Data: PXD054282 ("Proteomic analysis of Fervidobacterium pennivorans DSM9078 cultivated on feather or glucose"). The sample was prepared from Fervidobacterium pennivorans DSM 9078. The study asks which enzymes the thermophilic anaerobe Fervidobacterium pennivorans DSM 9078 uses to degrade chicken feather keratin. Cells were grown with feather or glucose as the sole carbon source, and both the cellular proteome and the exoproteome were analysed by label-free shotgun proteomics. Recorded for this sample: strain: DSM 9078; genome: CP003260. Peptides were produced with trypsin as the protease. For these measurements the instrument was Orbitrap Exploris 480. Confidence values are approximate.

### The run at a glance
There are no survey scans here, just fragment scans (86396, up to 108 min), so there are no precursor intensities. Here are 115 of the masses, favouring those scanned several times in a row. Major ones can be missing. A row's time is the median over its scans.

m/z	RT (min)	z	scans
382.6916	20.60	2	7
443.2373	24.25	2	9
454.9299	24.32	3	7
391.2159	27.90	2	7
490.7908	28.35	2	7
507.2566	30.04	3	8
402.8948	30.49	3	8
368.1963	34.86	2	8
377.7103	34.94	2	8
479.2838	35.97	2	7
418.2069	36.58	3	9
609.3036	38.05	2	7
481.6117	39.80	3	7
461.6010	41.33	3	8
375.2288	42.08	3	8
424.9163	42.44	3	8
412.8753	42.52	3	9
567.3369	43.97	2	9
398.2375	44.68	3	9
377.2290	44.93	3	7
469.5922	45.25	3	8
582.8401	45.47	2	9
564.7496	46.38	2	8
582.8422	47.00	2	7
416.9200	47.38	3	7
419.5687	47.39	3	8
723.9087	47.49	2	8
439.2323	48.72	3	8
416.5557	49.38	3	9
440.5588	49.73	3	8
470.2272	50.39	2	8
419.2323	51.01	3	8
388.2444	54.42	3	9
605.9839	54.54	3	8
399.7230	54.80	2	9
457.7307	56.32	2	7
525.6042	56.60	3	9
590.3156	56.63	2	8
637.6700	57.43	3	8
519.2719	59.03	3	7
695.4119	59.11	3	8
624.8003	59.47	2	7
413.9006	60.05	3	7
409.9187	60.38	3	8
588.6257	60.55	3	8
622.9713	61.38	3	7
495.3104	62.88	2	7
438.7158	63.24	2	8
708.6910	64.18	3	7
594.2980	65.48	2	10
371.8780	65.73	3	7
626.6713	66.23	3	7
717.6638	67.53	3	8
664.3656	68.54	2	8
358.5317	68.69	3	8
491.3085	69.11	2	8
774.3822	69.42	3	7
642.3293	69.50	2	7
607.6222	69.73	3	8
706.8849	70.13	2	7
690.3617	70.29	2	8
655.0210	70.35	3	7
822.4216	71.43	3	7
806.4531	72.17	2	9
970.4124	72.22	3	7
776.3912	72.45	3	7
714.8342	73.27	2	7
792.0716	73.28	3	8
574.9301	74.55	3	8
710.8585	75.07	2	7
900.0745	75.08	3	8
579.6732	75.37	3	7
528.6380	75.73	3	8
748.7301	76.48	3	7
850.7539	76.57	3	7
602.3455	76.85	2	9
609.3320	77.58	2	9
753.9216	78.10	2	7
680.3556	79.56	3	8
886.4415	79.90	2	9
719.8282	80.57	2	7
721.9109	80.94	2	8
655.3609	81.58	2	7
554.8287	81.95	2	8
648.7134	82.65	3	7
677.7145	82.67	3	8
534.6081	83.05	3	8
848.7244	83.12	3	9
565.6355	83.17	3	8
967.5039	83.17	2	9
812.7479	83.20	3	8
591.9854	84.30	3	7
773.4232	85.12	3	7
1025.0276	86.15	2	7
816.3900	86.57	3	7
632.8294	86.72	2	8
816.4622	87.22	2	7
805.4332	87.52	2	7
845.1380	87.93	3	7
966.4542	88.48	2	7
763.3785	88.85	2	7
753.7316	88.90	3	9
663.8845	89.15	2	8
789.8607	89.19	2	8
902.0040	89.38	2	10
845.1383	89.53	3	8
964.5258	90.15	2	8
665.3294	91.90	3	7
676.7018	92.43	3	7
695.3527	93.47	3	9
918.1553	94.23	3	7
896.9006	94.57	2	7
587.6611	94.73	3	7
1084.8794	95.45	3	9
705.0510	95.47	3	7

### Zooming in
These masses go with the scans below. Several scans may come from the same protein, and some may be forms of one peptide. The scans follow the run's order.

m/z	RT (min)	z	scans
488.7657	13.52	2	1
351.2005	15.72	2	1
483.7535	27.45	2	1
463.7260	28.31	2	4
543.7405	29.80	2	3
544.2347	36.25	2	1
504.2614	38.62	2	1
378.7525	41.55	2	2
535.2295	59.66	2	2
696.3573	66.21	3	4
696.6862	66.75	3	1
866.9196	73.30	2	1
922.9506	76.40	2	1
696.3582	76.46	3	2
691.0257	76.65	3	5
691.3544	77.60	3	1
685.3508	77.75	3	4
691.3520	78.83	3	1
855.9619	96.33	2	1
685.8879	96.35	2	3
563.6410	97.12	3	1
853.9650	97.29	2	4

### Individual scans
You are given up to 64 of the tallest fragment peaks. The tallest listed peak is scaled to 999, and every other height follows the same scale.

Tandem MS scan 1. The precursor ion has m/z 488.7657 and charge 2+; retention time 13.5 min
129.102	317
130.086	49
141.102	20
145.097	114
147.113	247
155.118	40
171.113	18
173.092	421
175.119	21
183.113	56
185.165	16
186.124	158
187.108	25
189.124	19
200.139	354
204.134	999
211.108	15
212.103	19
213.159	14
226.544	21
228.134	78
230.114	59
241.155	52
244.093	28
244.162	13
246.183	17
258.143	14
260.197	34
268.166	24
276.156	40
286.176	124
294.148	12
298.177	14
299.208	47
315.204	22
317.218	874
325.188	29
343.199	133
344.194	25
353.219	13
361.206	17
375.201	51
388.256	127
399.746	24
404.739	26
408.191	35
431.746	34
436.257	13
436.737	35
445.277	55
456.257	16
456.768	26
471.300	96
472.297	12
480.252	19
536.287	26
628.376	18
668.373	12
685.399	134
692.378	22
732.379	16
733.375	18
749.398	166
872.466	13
Fragment assignments: 129.102 = y1-H2O, 130.086 = y1-NH3, 147.113 = y1, 200.139 = a2, 211.108 = b2-NH3, 228.134 = b2, 294.148 = y2, 344.194 = y3-CH4SO, 375.201 = y7²⁺, 399.746 = y8-CH4SO²⁺, 408.191 = y3, 431.746 = y8²⁺, 456.768 = parent-CH4SO²⁺, 480.252 = parent-NH3²⁺, 536.287 = y4, 628.376 = y6-CH4SO, 685.399 = y7-CH4SO, 692.378 = y6, 749.398 = y7
Interpretation: NLGGVKNM(+15.99)K, probability 0.99

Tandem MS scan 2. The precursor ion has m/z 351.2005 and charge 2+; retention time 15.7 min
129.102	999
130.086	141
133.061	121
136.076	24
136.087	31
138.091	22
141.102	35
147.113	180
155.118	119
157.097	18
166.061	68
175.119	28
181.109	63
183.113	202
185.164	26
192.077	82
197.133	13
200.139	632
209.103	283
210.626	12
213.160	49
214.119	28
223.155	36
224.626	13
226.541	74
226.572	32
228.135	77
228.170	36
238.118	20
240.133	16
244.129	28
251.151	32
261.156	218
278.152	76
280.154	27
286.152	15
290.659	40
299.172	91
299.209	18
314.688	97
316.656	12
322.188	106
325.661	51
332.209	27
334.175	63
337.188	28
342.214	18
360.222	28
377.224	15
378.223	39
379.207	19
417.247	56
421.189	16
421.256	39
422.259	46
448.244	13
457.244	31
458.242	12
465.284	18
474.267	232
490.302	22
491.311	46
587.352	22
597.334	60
Relative to scan 1, the neutral mass is about 275.13 Da lighter. The peaks in common include scan 1's b2. Shifted by that mass: scan 1's y3 to 133.061 (y1 here), y4 to 261.156 (y2 here), y6 to 417.247 (y4 here), y7 to 474.267 (y5 here).
Fragment assignments: 133.061 = y1, 200.139 = a2, 214.119 = int(GGV), 228.135 = b2, 244.129 = y2-NH3, 261.156 = y2, 342.214 = y3-H2O, 360.222 = y3, 417.247 = y4, 457.244 = y5-NH3, 474.267 = y5, 587.352 = y6
Interpretation: NLGGVKN, probability 0.99

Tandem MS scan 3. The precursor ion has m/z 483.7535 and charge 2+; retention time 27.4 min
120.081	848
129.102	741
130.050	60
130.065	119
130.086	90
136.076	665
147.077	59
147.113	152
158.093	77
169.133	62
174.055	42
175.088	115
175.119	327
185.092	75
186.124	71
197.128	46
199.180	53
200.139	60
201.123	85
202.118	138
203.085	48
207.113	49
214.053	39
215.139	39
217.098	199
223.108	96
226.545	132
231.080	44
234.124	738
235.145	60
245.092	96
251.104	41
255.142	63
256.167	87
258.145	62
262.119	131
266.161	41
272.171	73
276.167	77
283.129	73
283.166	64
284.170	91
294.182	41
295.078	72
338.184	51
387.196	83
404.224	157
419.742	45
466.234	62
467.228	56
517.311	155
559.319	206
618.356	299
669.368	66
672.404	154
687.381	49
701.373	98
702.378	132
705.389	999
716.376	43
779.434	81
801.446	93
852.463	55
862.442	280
Fragment assignments: 120.081 = imm. F, 158.093 = y1-NH3, 175.119 = y1, 197.128 = int(TI-H2O), 215.139 = int(TI), 234.124 = a2, 245.092 = b2-NH3, 262.119 = b2, 276.167 = y2, 387.196 = y3-NH3, 404.224 = y3, 517.311 = y4, 618.356 = y5, 687.381 = y6-H2O, 705.389 = y6, 852.463 = y7
Interpretation: NFSTIQTR, probability 0.99

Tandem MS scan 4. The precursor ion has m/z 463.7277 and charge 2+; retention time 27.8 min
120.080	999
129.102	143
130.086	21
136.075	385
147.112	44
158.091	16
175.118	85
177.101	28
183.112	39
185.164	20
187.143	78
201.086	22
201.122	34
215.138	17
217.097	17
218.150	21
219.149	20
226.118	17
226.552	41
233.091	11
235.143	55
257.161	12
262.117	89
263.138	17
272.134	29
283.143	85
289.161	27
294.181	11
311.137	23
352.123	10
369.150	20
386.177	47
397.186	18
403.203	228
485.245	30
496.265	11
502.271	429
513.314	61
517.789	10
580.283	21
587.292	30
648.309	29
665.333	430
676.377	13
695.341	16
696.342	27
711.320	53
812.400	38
Fragment assignments: 120.080 = imm. F, 136.075 = imm. Y, 158.091 = y1-NH3, 175.118 = y1, 235.143 = int(YV-CO), 262.117 = b3, 263.138 = int(YV), 272.134 = y2-NH3, 283.143 = int(FY-CO), 289.161 = y2, 311.137 = int(FY), 386.177 = y3-NH3, 403.203 = y3, 485.245 = y4-NH3, 502.271 = y4, 648.309 = y5-NH3, 665.333 = y5, 812.400 = y6
Interpretation: GGFYVNNR, probability 0.99

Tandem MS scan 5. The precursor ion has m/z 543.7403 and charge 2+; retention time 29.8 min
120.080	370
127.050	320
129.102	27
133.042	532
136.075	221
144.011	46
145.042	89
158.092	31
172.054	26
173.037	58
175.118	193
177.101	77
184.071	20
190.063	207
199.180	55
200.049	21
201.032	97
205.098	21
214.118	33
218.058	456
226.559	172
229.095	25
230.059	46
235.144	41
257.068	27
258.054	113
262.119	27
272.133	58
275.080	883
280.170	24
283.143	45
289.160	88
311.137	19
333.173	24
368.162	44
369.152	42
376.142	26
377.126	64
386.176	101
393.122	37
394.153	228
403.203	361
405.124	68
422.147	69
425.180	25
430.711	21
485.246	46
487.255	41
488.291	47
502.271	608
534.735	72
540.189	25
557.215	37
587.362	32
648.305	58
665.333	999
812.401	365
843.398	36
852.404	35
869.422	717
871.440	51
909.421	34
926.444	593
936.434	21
Relative to scan 4, the neutral mass is about 160.03 Da heavier. Shared peaks include that scan's y1, y2, y3, y4, y5 and y6. Moved by the same mass: scan 4's b3 to 422.147 (b4 here).
Fragment assignments: 120.080 = imm. F, 133.042 = a1, 136.075 = imm. Y, 158.092 = y1-NH3, 175.118 = y1, 177.101 = int(GF-CO), 190.063 = a2, 200.049 = b2-H2O, 205.098 = int(GF), 214.118 = int(VN), 218.058 = b2, 257.068 = b3-H2O, 262.119 = int(GGF), 272.133 = y2-NH3, 275.080 = b3, 283.143 = int(FY-CO), 289.160 = y2, 311.137 = int(FY), 333.173 = y5²⁺, 368.162 = int(GFY), 386.176 = y3-NH3, 394.153 = a4, 403.203 = y3, 422.147 = b4, 425.180 = int(GGFY), 485.246 = y4-NH3, 502.271 = y4, 534.735 = parent-H2O²⁺, 648.305 = y5-NH3, 665.333 = y5, 812.401 = y6, 852.404 = y7-NH3, 869.422 = y7, 909.421 = y8-NH3, 926.444 = y8
Interpretation: C(+57.02)GGFYVNNR, probability 0.99

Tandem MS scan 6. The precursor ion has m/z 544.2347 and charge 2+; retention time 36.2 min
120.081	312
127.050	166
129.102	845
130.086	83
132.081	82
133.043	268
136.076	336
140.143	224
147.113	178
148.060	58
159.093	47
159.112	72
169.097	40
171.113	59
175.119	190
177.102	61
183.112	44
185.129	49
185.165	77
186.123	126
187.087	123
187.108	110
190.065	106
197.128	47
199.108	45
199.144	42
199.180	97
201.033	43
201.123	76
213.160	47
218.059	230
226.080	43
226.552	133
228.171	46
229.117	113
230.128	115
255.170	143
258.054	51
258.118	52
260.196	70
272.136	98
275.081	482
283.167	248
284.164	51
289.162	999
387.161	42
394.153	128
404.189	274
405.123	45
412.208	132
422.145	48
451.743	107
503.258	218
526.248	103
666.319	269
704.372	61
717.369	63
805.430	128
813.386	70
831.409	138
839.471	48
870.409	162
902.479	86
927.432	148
Relative to scan 5, this peptide measures about 0.99 Da heavier. The peaks in common include scan 5's b2, b3, b4, y1 and y2. Moved by the same mass: that scan's y3 to 404.189, y4 to 503.258, y5 to 666.319, y6 to 813.386, y7 to 870.409.
Fragment assignments: 120.081 = imm. F, 133.043 = a1, 136.076 = imm. Y, 175.119 = y1, 190.065 = a2, 218.059 = b2, 272.136 = y2-NH3, 275.081 = b3, 289.162 = y2, 387.161 = y3-NH3, 394.153 = a4, 404.189 = y3, 422.145 = b4, 503.258 = y4, 666.319 = y5, 813.386 = y6, 870.409 = y7, 927.432 = y8
Interpretation: C(+57.02)GGFYVN(+0.98)NR, probability 0.99

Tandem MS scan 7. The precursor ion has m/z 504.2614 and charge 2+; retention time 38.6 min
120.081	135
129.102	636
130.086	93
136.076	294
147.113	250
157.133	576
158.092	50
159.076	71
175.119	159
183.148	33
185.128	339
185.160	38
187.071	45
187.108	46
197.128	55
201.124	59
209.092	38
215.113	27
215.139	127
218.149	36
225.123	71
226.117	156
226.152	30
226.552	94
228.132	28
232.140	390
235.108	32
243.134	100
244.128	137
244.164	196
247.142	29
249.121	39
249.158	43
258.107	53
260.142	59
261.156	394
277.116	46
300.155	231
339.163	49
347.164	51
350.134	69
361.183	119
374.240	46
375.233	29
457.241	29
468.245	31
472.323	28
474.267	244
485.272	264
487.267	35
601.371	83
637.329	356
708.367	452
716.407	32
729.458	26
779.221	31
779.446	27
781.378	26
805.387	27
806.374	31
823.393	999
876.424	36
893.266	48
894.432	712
Fragment assignments: 136.076 = imm. Y, 157.133 = a2, 158.092 = y1-NH3, 159.076 = int(AD-CO), 175.119 = y1, 185.128 = b2, 187.071 = int(AD), 215.113 = y2-NH3, 215.139 = int(LE-CO), 225.123 = int(LE-H2O), 232.140 = y2, 235.108 = int(AY), 243.134 = int(LE), 258.107 = int(ADA), 300.155 = b3, 350.134 = int(DAY), 361.183 = y3, 457.241 = y4-NH3, 474.267 = y4, 637.329 = y5, 708.367 = y6, 805.387 = y7-H2O, 806.374 = y7-NH3, 823.393 = y7, 876.424 = y8-H2O, 894.432 = y8
Interpretation: IADAYLEGR, probability 0.99

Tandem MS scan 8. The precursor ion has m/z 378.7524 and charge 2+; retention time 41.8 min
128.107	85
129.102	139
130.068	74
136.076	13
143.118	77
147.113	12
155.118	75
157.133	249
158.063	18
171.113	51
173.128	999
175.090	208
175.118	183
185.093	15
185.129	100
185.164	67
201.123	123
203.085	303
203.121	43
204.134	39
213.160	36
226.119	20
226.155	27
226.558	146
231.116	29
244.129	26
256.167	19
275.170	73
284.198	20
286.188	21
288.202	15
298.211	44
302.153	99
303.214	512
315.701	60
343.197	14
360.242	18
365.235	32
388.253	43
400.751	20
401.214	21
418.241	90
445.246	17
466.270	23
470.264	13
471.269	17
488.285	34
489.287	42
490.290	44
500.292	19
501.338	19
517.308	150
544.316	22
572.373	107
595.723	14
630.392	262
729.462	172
Fragment assignments: 129.102 = y1-H2O, 147.113 = y1, 157.133 = a2, 185.129 = b2, 204.134 = y2, 256.167 = b3, 275.170 = y3, 388.253 = y4, 501.338 = y5, 572.373 = y6
Interpretation: AIALIAGK, probability 0.90
Probably mixed in: TVMAVLVDKR, 3+, precursor 377.89. Ions: 175.118 = y1, 201.123 = b2, 303.214 = y2, 418.241 = y3, 517.308 = y4, 630.392 = y5, 729.462 = y6

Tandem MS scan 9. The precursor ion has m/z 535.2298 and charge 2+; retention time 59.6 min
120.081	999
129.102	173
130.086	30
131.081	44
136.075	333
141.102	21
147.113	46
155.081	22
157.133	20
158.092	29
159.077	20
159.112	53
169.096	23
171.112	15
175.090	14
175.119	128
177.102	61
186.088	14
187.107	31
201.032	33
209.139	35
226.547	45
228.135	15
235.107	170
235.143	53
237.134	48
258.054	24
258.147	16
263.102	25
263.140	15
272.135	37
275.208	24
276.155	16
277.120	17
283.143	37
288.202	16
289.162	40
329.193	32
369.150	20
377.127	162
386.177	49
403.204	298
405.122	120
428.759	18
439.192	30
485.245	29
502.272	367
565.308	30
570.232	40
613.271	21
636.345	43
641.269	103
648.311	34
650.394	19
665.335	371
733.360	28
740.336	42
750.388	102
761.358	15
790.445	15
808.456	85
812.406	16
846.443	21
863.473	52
Against scan 5, this peptide measures about 17.02 Da lighter. The peaks in common include scan 5's y1, y2, y3, y4, y5 and y6. Shifted by that mass: scan 5's b2 to 201.032, b3 to 258.054, b4 to 405.122.
Fragment assignments: 120.081 = imm. F, 136.075 = imm. Y, 158.092 = y1-NH3, 175.119 = y1, 201.032 = b2, 235.143 = int(YV-CO), 258.054 = b3, 263.140 = int(YV), 272.135 = y2-NH3, 289.162 = y2, 377.127 = a4, 386.177 = y3-NH3, 403.204 = y3, 405.122 = b4, 485.245 = y4-NH3, 502.272 = y4, 648.311 = y5-NH3, 665.335 = y5, 812.406 = y6
Interpretation: C(+39.99)GGFYVNNR, probability 0.75

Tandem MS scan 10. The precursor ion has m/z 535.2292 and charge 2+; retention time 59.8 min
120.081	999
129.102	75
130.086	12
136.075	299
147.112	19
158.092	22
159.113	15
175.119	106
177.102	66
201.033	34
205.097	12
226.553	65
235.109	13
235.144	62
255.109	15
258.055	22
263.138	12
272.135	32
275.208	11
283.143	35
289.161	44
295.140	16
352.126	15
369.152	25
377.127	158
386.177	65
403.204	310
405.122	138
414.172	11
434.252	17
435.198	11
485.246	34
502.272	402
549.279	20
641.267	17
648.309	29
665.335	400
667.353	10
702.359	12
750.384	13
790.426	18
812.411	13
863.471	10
Against scan 5, this peptide measures about 17.02 Da lighter. Shared peaks include scan 5's y1, y2, y3, y4, y5 and y6. Shifted by that mass: that scan's b2 to 201.033, b3 to 258.055, b4 to 405.122.
Fragment assignments: 120.081 = imm. F, 136.075 = imm. Y, 158.092 = y1-NH3, 175.119 = y1, 177.102 = int(GF-CO), 201.033 = b2, 205.097 = int(GF), 235.144 = int(YV-CO), 258.055 = b3, 263.138 = int(YV), 272.135 = y2-NH3, 289.161 = y2, 377.127 = a4, 386.177 = y3-NH3, 403.204 = y3, 405.122 = b4, 485.246 = y4-NH3, 502.272 = y4, 648.309 = y5-NH3, 665.335 = y5, 812.411 = y6
Interpretation: C(+39.99)GGFYVNNR, probability 0.75

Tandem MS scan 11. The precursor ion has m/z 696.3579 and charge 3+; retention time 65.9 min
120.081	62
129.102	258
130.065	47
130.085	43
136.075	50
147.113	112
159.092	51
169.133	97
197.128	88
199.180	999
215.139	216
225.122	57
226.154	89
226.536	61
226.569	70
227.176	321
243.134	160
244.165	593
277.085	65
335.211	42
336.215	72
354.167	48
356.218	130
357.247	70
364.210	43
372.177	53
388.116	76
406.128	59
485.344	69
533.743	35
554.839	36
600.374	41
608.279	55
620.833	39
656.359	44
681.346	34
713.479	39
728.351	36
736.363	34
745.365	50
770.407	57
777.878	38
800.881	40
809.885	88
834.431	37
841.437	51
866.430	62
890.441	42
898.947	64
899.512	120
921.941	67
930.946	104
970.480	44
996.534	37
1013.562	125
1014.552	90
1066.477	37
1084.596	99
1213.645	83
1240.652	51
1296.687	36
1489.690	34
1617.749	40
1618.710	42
Fragment assignments: 129.102 = y1-H2O, 130.085 = y1-NH3, 147.113 = y1, 199.180 = a2, 215.139 = int(IE-CO), 225.122 = int(IE-H2O), 226.154 = y2-H2O, 227.176 = b2, 243.134 = int(IE), 244.165 = y2, 277.085 = int(EM(+15.99)), 354.167 = int(ELE-H2O), 356.218 = b3, 357.247 = y3, 372.177 = int(ELE), 388.116 = int(EEM(+15.99)-H2O), 406.128 = int(EEM(+15.99)), 485.344 = y4, 600.374 = y5, 736.363 = y13-H2O²⁺, 745.365 = y13²⁺, 800.881 = y14-H2O²⁺, 809.885 = y14²⁺, 834.431 = y15-CH4SO²⁺, 866.430 = y15²⁺, 898.947 = y16-CH4SO²⁺, 899.512 = y8, 921.941 = y16-H2O²⁺, 930.946 = y16²⁺, 996.534 = y9-NH3, 1013.562 = y9, 1084.596 = y10, 1213.645 = y11, 1296.687 = y12-CH4SO
Interpretation: LIELEEM(+15.99)EANGELDKLPK, probability 0.99

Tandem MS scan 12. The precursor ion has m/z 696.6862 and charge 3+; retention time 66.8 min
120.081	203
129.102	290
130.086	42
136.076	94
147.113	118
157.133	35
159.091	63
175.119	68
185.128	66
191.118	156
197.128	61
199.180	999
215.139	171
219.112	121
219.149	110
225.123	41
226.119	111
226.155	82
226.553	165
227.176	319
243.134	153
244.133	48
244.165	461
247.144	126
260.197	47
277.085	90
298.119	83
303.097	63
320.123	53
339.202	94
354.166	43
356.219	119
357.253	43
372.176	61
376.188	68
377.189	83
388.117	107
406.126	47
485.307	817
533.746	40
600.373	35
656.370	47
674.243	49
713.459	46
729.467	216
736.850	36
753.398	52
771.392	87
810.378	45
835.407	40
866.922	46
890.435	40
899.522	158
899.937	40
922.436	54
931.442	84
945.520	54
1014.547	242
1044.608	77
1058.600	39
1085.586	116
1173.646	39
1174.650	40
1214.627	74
Relative to scan 11, the neutral mass is about 0.98 Da heavier. Shared peaks include that scan's b2, b3, y1, y2, y3, y5 and y8. Shifted by that mass, divided by the ion's charge: that scan's y9 to 1014.547, y10 to 1085.586, y11 to 1214.627, y14²⁺ to 810.378, y15²⁺ to 866.922.
Fragment assignments: 129.102 = y1-H2O, 130.086 = y1-NH3, 147.113 = y1, 199.180 = a2, 226.155 = y2-H2O, 227.176 = b2, 244.165 = y2, 354.166 = int(ELE-H2O), 356.219 = b3, 357.253 = y3, 372.176 = int(ELE), 388.117 = int(EEM(+15.99)-H2O), 406.126 = int(EEM(+15.99)), 600.373 = y5, 713.459 = y6, 736.850 = y13-H2O²⁺, 810.378 = y14²⁺, 866.922 = y15²⁺, 899.522 = y8, 922.436 = y16-H2O²⁺, 931.442 = y16²⁺, 1014.547 = y9, 1085.586 = y10, 1214.627 = y11
Interpretation: LIELEEM(+15.99)EAN(+0.98)GELDKLPK, probability 0.99

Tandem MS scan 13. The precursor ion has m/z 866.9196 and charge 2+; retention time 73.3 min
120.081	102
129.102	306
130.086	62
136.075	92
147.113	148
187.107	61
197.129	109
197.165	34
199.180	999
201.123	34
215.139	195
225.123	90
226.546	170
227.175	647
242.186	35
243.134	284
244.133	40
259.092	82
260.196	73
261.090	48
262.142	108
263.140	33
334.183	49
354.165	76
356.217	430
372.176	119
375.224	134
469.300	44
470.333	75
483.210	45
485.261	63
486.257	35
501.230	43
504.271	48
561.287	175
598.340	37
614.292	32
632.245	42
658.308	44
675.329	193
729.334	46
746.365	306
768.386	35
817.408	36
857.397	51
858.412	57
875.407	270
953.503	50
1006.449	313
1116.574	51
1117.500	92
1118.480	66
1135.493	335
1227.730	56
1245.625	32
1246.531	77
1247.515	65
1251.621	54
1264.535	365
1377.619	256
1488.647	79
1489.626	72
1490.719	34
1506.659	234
Compared with scan 11, this peptide measures about 354.23 Da lighter. Recurring here: that scan's b2, b3 and y1.
Fragment assignments: 129.102 = y1-H2O, 130.086 = y1-NH3, 147.113 = y1, 199.180 = a2, 215.139 = int(IE-CO), 225.123 = int(IE-H2O), 227.175 = b2, 243.134 = int(IE), 259.092 = int(EE), 261.090 = int(EM), 262.142 = y2, 354.165 = int(ELE-H2O), 356.217 = b3, 372.176 = int(ELE), 375.224 = y3, 469.300 = b4, 485.261 = int(IELE), 486.257 = y4-H2O, 561.287 = y5, 598.340 = b5, 658.308 = y6-NH3, 675.329 = y6, 729.334 = y7-NH3, 746.365 = y7, 857.397 = y8-H2O, 875.407 = y8, 1006.449 = y9, 1135.493 = y10, 1246.531 = y11-H2O, 1247.515 = y11-NH3, 1264.535 = y11, 1377.619 = y12, 1488.647 = y13-H2O, 1489.626 = y13-NH3, 1506.659 = y13
Interpretation: LIELEEMEANGELDK, probability 0.99

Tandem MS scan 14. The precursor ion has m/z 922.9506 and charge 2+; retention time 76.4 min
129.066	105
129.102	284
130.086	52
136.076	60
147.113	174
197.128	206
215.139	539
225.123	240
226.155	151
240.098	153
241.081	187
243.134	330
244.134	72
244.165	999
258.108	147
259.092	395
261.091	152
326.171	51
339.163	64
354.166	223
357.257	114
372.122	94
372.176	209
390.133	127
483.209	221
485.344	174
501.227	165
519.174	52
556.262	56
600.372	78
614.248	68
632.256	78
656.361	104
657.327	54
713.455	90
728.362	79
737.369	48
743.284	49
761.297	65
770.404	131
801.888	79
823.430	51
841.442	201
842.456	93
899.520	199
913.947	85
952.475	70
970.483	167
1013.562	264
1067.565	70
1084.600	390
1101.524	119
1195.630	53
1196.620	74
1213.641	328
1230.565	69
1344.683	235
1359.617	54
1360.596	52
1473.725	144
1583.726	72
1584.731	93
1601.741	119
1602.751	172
Against scan 11, this peptide measures about 242.17 Da lighter. The peaks in common include scan 11's y1, y2, y4, y5, y8, y9, y10 and y11.
Fragment assignments: 129.102 = y1-H2O, 130.086 = y1-NH3, 147.113 = y1, 215.139 = a2, 225.123 = b2-H2O, 226.155 = y2-H2O, 241.081 = int(EE-H2O), 243.134 = b2, 244.165 = y2, 259.092 = int(EE), 261.091 = int(EM), 354.166 = b3-H2O, 372.122 = int(EEM-H2O), 372.176 = b3, 390.133 = int(EEM), 483.209 = b4-H2O, 485.344 = y4, 519.174 = int(EEME), 600.372 = y5, 614.248 = b5-H2O, 632.256 = b5, 713.455 = y6, 728.362 = y13-H2O²⁺, 737.369 = y13²⁺, 761.297 = b6, 801.888 = y14²⁺, 899.520 = y8, 913.947 = parent-H2O²⁺, 1013.562 = y9, 1067.565 = y10-NH3, 1084.600 = y10, 1195.630 = y11-H2O, 1196.620 = y11-NH3, 1213.641 = y11, 1344.683 = y12, 1473.725 = y13, 1583.726 = b14-H2O, 1584.731 = b14-H2O 13C, 1601.741 = b14, 1602.751 = b14 13C
Interpretation: ELEEMEANGELDKLPK, probability 0.99

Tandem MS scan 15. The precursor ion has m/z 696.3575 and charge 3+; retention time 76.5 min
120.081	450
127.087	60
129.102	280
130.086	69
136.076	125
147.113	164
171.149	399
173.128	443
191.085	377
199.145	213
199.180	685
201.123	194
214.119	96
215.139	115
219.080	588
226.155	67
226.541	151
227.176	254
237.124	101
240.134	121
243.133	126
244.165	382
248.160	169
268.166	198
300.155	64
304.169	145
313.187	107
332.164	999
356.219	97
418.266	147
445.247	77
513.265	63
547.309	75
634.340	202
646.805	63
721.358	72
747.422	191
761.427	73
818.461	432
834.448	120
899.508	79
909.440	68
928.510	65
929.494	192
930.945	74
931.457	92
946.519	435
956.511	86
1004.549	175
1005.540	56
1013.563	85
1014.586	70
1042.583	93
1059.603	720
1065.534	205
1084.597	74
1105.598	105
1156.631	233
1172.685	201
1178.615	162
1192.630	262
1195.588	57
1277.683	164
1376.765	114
Same precursor as scan 11, but 11 min later. Shared peaks include scan 11's b2, b3, y1, y2, y9, y10 and y16²⁺.
Fragment assignments: 129.102 = y1-H2O, 130.086 = y1-NH3, 147.113 = y1, 199.180 = a2, 226.155 = y2-H2O, 227.176 = b2, 244.165 = y2, 356.219 = b3, 930.945 = y16²⁺, 1013.563 = y9, 1084.597 = y10
Interpretation: LIELEEM(+15.99)EANGELDKLPK, probability 0.90
Probably mixed in: M(+15.99)AILQALSEGITK, 2+, precursor 695.88. Ions: 219.080 = b2, 248.160 = y2, 332.164 = b3, 418.266 = y4, 445.247 = b4, 547.309 = y5, 634.340 = y6, 747.422 = y7, 818.461 = y8, 946.519 = y9, 1059.603 = y10, 1172.685 = y11

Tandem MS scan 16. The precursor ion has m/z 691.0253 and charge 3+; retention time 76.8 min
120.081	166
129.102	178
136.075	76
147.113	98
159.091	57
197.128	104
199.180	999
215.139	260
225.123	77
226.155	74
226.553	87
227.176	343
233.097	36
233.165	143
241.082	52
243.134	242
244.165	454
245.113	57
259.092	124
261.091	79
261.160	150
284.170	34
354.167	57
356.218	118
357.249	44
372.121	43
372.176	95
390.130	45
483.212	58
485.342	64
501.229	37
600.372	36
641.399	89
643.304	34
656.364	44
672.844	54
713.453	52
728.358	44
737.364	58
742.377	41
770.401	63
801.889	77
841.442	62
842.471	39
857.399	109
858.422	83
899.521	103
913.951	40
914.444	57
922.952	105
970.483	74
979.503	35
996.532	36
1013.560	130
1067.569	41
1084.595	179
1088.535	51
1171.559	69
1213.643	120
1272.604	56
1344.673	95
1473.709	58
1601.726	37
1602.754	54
Against scan 15, the neutral mass is about 16.00 Da lighter. Recurring here: that scan's b2, b3, y1, y2, y9 and y10. Moved by the same mass, divided by the ion's charge: scan 15's y16²⁺ to 922.952.
Fragment assignments: 129.102 = y1-H2O, 147.113 = y1, 199.180 = a2, 215.139 = int(IE-CO), 225.123 = int(IE-H2O), 226.155 = y2-H2O, 227.176 = b2, 233.097 = int(EM-CO), 241.082 = int(EE-H2O), 243.134 = int(IE), 244.165 = y2, 259.092 = int(EE), 261.091 = int(EM), 354.167 = int(ELE-H2O), 356.218 = b3, 357.249 = y3, 372.121 = int(EEM-H2O), 372.176 = int(ELE), 390.130 = int(EEM), 485.342 = y4, 600.372 = y5, 672.844 = y12²⁺, 713.453 = y6, 728.358 = y13-H2O²⁺, 737.364 = y13²⁺, 801.889 = y14²⁺, 858.422 = b7, 899.521 = y8, 913.951 = y16-H2O²⁺, 914.444 = b16²⁺, 922.952 = y16²⁺, 970.483 = y17-H2O²⁺, 979.503 = y17²⁺, 996.532 = y9-NH3, 1013.560 = y9, 1067.569 = y10-NH3, 1084.595 = y10, 1213.643 = y11, 1344.673 = y12, 1473.709 = y13, 1602.754 = y14
Interpretation: LIELEEMEANGELDKLPK, probability 0.99
Probably mixed in: IFILDEATSNIDVETEHK, 3+, precursor 692.01. Ions: 261.160 = b2, 284.170 = y2, 643.304 = y5, 857.399 = y7, 1171.559 = y10, 1272.604 = y11

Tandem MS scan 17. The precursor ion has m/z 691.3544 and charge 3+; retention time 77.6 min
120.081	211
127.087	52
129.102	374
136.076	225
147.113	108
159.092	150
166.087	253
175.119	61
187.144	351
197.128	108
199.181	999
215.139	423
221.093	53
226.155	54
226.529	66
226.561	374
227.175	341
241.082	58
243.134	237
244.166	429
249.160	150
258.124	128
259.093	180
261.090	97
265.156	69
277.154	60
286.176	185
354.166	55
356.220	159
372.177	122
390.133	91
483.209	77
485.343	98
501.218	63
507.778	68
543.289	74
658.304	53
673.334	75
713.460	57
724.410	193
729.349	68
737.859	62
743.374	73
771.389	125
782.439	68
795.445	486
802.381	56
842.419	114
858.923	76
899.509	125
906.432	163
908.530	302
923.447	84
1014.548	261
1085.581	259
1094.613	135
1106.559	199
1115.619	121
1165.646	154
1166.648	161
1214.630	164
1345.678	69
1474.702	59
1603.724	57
Relative to scan 16, the neutral mass is about 0.99 Da heavier. The peaks in common include that scan's b2, b3, y1, y2, y4, y6 and y8. Shifted by that mass, divided by the ion's charge: scan 16's y9 to 1014.548, y10 to 1085.581, y11 to 1214.630, y12 to 1345.678, y12²⁺ to 673.334.
Fragment assignments: 129.102 = y1-H2O, 147.113 = y1, 199.181 = a2, 226.155 = y2-H2O, 227.175 = b2, 244.166 = y2, 354.166 = int(ELE-H2O), 356.220 = b3, 372.177 = int(ELE), 390.133 = int(EEM), 485.343 = y4, 501.218 = int(ELEE), 507.778 = y9²⁺, 543.289 = y10²⁺, 673.334 = y12²⁺, 713.460 = y6, 729.349 = y13-NH3²⁺, 737.859 = y13²⁺, 802.381 = y14²⁺, 858.923 = y15²⁺, 899.509 = y8, 906.432 = b16-NH3²⁺, 923.447 = y16²⁺, 1014.548 = y9, 1085.581 = y10, 1214.630 = y11, 1345.678 = y12, 1474.702 = y13, 1603.724 = y14
Interpretation: LIELEEMEAN(+0.98)GELDKLPK, probability 0.99

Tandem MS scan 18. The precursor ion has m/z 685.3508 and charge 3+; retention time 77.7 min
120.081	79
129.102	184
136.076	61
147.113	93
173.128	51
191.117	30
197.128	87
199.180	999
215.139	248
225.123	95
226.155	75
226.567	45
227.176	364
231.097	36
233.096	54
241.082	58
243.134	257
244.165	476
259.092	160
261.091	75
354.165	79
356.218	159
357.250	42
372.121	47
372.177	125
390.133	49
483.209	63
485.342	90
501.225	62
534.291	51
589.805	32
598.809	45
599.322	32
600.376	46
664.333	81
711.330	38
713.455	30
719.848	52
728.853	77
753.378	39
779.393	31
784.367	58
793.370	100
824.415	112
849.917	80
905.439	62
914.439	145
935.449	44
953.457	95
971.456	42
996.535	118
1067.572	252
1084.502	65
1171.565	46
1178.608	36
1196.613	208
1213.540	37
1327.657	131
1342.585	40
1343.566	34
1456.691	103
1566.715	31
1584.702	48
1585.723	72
Compared with scan 16, this peptide measures about 17.02 Da lighter. The peaks in common include that scan's b2, b3, y1, y2, y3, y4, y5 and y6. Moved by the same mass, divided by the ion's charge: that scan's y9 to 996.535, y10 to 1067.572, y11 to 1196.613, y12 to 1327.657, y12²⁺ to 664.333.
Fragment assignments: 129.102 = y1-H2O, 147.113 = y1, 199.180 = a2, 215.139 = int(IE-CO), 225.123 = int(IE-H2O), 226.155 = y2-H2O, 227.176 = b2, 231.097 = int(EE-CO), 233.096 = int(EM-CO), 241.082 = int(EE-H2O), 243.134 = int(IE), 244.165 = y2, 259.092 = int(EE), 261.091 = int(EM), 354.165 = int(ELE-H2O), 356.218 = b3, 357.250 = y3, 372.121 = int(EEM-H2O), 372.177 = int(ELE), 390.133 = int(EEM), 485.342 = y4, 534.291 = y10²⁺, 589.805 = y11-H2O²⁺, 598.809 = y11²⁺, 600.376 = y5, 664.333 = y12²⁺, 713.455 = y6, 719.848 = y13-H2O²⁺, 728.853 = y13²⁺, 784.367 = y14-H2O²⁺, 793.370 = y14²⁺, 849.917 = y15²⁺, 905.439 = y16-H2O²⁺, 914.439 = y16²⁺, 996.535 = y9, 1067.572 = y10, 1178.608 = y11-H2O, 1196.613 = y11, 1327.657 = y12, 1456.691 = y13
Interpretation: LIELEEMEAN(-17.03)GELDKLPK, probability 0.70

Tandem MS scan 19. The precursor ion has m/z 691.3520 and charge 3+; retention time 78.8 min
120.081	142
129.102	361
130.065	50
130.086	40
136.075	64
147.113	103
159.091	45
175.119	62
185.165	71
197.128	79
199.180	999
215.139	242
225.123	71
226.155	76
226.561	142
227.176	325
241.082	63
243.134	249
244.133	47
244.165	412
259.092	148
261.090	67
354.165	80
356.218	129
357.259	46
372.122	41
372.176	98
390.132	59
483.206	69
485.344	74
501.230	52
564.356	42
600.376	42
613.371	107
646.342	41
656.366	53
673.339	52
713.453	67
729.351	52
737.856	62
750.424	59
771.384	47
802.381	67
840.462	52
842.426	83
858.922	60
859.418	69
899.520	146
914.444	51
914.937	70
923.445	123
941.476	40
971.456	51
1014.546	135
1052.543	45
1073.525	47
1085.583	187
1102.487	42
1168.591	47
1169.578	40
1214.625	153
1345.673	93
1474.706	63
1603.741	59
The same precursor as scan 17. Shared peaks include scan 17's y12, y12²⁺, y13, y13²⁺, y14, y14²⁺, y15²⁺ and y16²⁺.
Fragment assignments: 129.102 = y1-H2O, 130.086 = y1-NH3, 147.113 = y1, 199.180 = a2, 215.139 = int(IE-CO), 225.123 = int(IE-H2O), 226.155 = y2-H2O, 227.176 = b2, 241.082 = int(EE-H2O), 243.134 = int(IE), 244.165 = y2, 259.092 = int(EE), 261.090 = int(EM), 354.165 = int(ELE-H2O), 356.218 = b3, 372.122 = int(EEM-H2O), 372.176 = int(ELE), 390.132 = int(EEM), 485.344 = y4, 600.376 = y5, 673.339 = y12²⁺, 713.453 = y6, 729.351 = y13-NH3²⁺, 737.856 = y13²⁺, 802.381 = y14²⁺, 858.922 = y15²⁺, 859.418 = y15²⁺ 13C, 899.520 = y8, 914.444 = y16-H2O²⁺, 914.937 = b16²⁺, 923.445 = y16²⁺, 1014.546 = y9, 1085.583 = y10, 1214.625 = y11, 1345.673 = y12, 1474.706 = y13, 1603.741 = y14
Interpretation: LIELEEMEAN(+0.98)GELDKLPK, probability 0.99

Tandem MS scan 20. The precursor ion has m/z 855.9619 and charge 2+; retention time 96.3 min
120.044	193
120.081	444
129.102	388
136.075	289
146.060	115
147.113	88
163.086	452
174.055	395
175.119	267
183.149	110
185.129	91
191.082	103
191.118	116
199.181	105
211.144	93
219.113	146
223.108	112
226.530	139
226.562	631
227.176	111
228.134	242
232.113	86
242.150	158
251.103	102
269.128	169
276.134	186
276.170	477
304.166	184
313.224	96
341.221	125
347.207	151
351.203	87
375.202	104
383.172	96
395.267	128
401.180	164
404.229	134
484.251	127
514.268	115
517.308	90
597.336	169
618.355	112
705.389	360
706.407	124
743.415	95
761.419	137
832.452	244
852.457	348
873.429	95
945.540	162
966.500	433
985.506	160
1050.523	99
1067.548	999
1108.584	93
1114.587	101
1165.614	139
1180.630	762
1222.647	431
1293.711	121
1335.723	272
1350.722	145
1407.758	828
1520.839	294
Relative to scan 3, the neutral mass is about 744.42 Da heavier. Recurring here: that scan's y1, y3, y4, y5, y6 and y7.
Fragment assignments: 120.081 = imm. F, 163.086 = a1, 175.119 = y1, 199.181 = int(LL-CO), 227.176 = int(LL), 228.134 = int(LGG), 242.150 = int(IQ), 304.166 = b2, 341.221 = int(LGGL), 404.229 = y3, 517.308 = y4, 618.355 = y5, 705.389 = y6, 852.457 = y7, 966.500 = y8, 1050.523 = y9-NH3, 1067.548 = y9, 1180.630 = y10, 1293.711 = y11, 1407.758 = y13, 1520.839 = y14
Interpretation: W(+3.99)LGGLLTNFSTIQTR, probability 0.90

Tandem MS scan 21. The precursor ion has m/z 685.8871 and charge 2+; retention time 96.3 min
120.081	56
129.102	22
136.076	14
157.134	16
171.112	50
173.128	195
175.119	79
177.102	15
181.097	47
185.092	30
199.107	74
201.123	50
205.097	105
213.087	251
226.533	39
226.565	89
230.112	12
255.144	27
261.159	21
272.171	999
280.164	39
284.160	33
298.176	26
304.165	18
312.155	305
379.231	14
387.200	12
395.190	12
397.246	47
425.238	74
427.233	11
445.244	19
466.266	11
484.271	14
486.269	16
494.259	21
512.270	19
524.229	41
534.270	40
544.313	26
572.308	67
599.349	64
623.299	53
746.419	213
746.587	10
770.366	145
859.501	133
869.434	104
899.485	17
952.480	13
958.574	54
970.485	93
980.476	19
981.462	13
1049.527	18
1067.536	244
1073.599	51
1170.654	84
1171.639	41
Fragment assignments: 120.081 = imm. F, 173.128 = a2, 175.119 = y1, 185.092 = int(PD-CO), 201.123 = b2, 213.087 = int(PD), 255.144 = y2-NH3, 261.159 = int(IF), 272.171 = y2, 280.164 = b3-H2O, 298.176 = b3, 312.155 = int(PDV), 387.200 = y3, 395.190 = b4-H2O, 425.238 = int(LPDV), 486.269 = y4, 494.259 = b5-H2O, 512.270 = b5, 572.308 = int(PDVIF), 599.349 = y5, 746.419 = y6, 859.501 = y7, 958.574 = y8, 1073.599 = y9, 1170.654 = y10
Interpretation: SLPDVIFIVDPR, probability 0.99

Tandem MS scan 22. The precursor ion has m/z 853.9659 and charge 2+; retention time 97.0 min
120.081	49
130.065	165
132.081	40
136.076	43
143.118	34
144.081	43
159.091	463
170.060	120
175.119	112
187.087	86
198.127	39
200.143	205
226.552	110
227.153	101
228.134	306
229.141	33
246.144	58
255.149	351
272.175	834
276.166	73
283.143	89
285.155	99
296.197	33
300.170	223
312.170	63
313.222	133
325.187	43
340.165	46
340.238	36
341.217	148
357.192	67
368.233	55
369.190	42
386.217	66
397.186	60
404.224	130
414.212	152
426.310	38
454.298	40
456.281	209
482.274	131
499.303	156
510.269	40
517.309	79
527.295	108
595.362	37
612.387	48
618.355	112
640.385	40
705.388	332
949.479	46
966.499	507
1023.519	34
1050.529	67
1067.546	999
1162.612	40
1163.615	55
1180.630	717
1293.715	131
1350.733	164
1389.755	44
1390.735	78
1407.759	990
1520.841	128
Relative to scan 20, this peptide measures about 3.99 Da lighter. The peaks in common include that scan's y5, y6, y8, y9, y10, y11, y13 and y14. Moved by the same mass: that scan's b2 to 300.170.
Fragment assignments: 120.081 = imm. F, 159.091 = imm. W, 175.119 = y1, 228.134 = int(LGG), 272.175 = a2, 276.166 = y2, 300.170 = b2, 341.217 = int(LGGL), 357.192 = b3, 386.217 = y3-H2O, 404.224 = y3, 414.212 = b4, 499.303 = y4-H2O, 517.309 = y4, 527.295 = b5, 612.387 = a6, 618.355 = y5, 640.385 = b6, 705.388 = y6, 949.479 = y8-NH3, 966.499 = y8, 1050.529 = y9-NH3, 1067.546 = y9, 1162.612 = y10-H2O, 1163.615 = y10-H2O 13C, 1180.630 = y10, 1293.715 = y11, 1350.733 = y12, 1389.755 = y13-H2O, 1390.735 = y13-NH3, 1407.759 = y13, 1520.841 = y14
Interpretation: WLGGLLTNFSTIQTR, probability 0.99

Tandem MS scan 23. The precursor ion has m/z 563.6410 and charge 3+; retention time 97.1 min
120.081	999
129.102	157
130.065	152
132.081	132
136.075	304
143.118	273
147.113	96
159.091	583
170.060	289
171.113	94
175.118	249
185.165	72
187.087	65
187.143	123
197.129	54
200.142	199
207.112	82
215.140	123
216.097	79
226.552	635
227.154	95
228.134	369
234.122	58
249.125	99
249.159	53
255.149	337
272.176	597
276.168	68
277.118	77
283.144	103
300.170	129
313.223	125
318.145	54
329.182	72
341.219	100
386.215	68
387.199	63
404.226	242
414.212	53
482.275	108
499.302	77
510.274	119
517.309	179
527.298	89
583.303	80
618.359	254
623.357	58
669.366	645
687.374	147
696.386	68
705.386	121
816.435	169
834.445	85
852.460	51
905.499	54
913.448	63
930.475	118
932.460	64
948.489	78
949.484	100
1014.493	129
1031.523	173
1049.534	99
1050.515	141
Fragment assignments: nothing assigned
Interpretation: not identified

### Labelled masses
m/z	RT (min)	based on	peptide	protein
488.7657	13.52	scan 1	NLGGVKNM(+15.99)K	rpsB
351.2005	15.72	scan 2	NLGGVKN	rpsB
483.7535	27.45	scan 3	NFSTIQTR	rpsB
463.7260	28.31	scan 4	GGFYVNNR	rpsB
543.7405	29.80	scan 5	C(+57.02)GGFYVNNR	rpsB
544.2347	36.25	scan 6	C(+57.02)GGFYVN(+0.98)NR	rpsB
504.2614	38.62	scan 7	IADAYLEGR	rpsB
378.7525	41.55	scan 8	AIALIAGK	rpsB
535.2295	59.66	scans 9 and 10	C(+39.99)GGFYVNNR (uncertain)	rpsB, if the peptide is right
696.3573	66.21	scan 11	LIELEEM(+15.99)EANGELDKLPK	rpsB
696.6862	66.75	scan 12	LIELEEM(+15.99)EAN(+0.98)GELDKLPK	rpsB
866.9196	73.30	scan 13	LIELEEMEANGELDK	rpsB
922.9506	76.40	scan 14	ELEEMEANGELDKLPK	rpsB
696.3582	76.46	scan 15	LIELEEM(+15.99)EANGELDKLPK	rpsB
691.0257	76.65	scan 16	LIELEEMEANGELDKLPK	rpsB
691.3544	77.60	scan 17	LIELEEMEAN(+0.98)GELDKLPK	rpsB
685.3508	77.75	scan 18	LIELEEMEAN(-17.03)GELDKLPK (uncertain)	rpsB, if the peptide is right
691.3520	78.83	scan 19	LIELEEMEAN(+0.98)GELDKLPK	rpsB
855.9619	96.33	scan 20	W(+3.99)LGGLLTNFSTIQTR	rpsB
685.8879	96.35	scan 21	SLPDVIFIVDPR	rpsB
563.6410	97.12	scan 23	unlabelled	-
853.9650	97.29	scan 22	WLGGLLTNFSTIQTR	rpsB

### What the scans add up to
- Scans 1, 2, 3, 4, 5, 6, 7, 8, 11, 12, 13, 14, 15, 16, 17, 19, 20, 21 and 22: 12 peptides of Small ribosomal subunit protein uS2 (rpsB, H9UEI6). These scans cover residues 87-110, 114-131, 147-167 and 209-225 of its 258 residues. Scans 9, 10 and 18 may belong here too.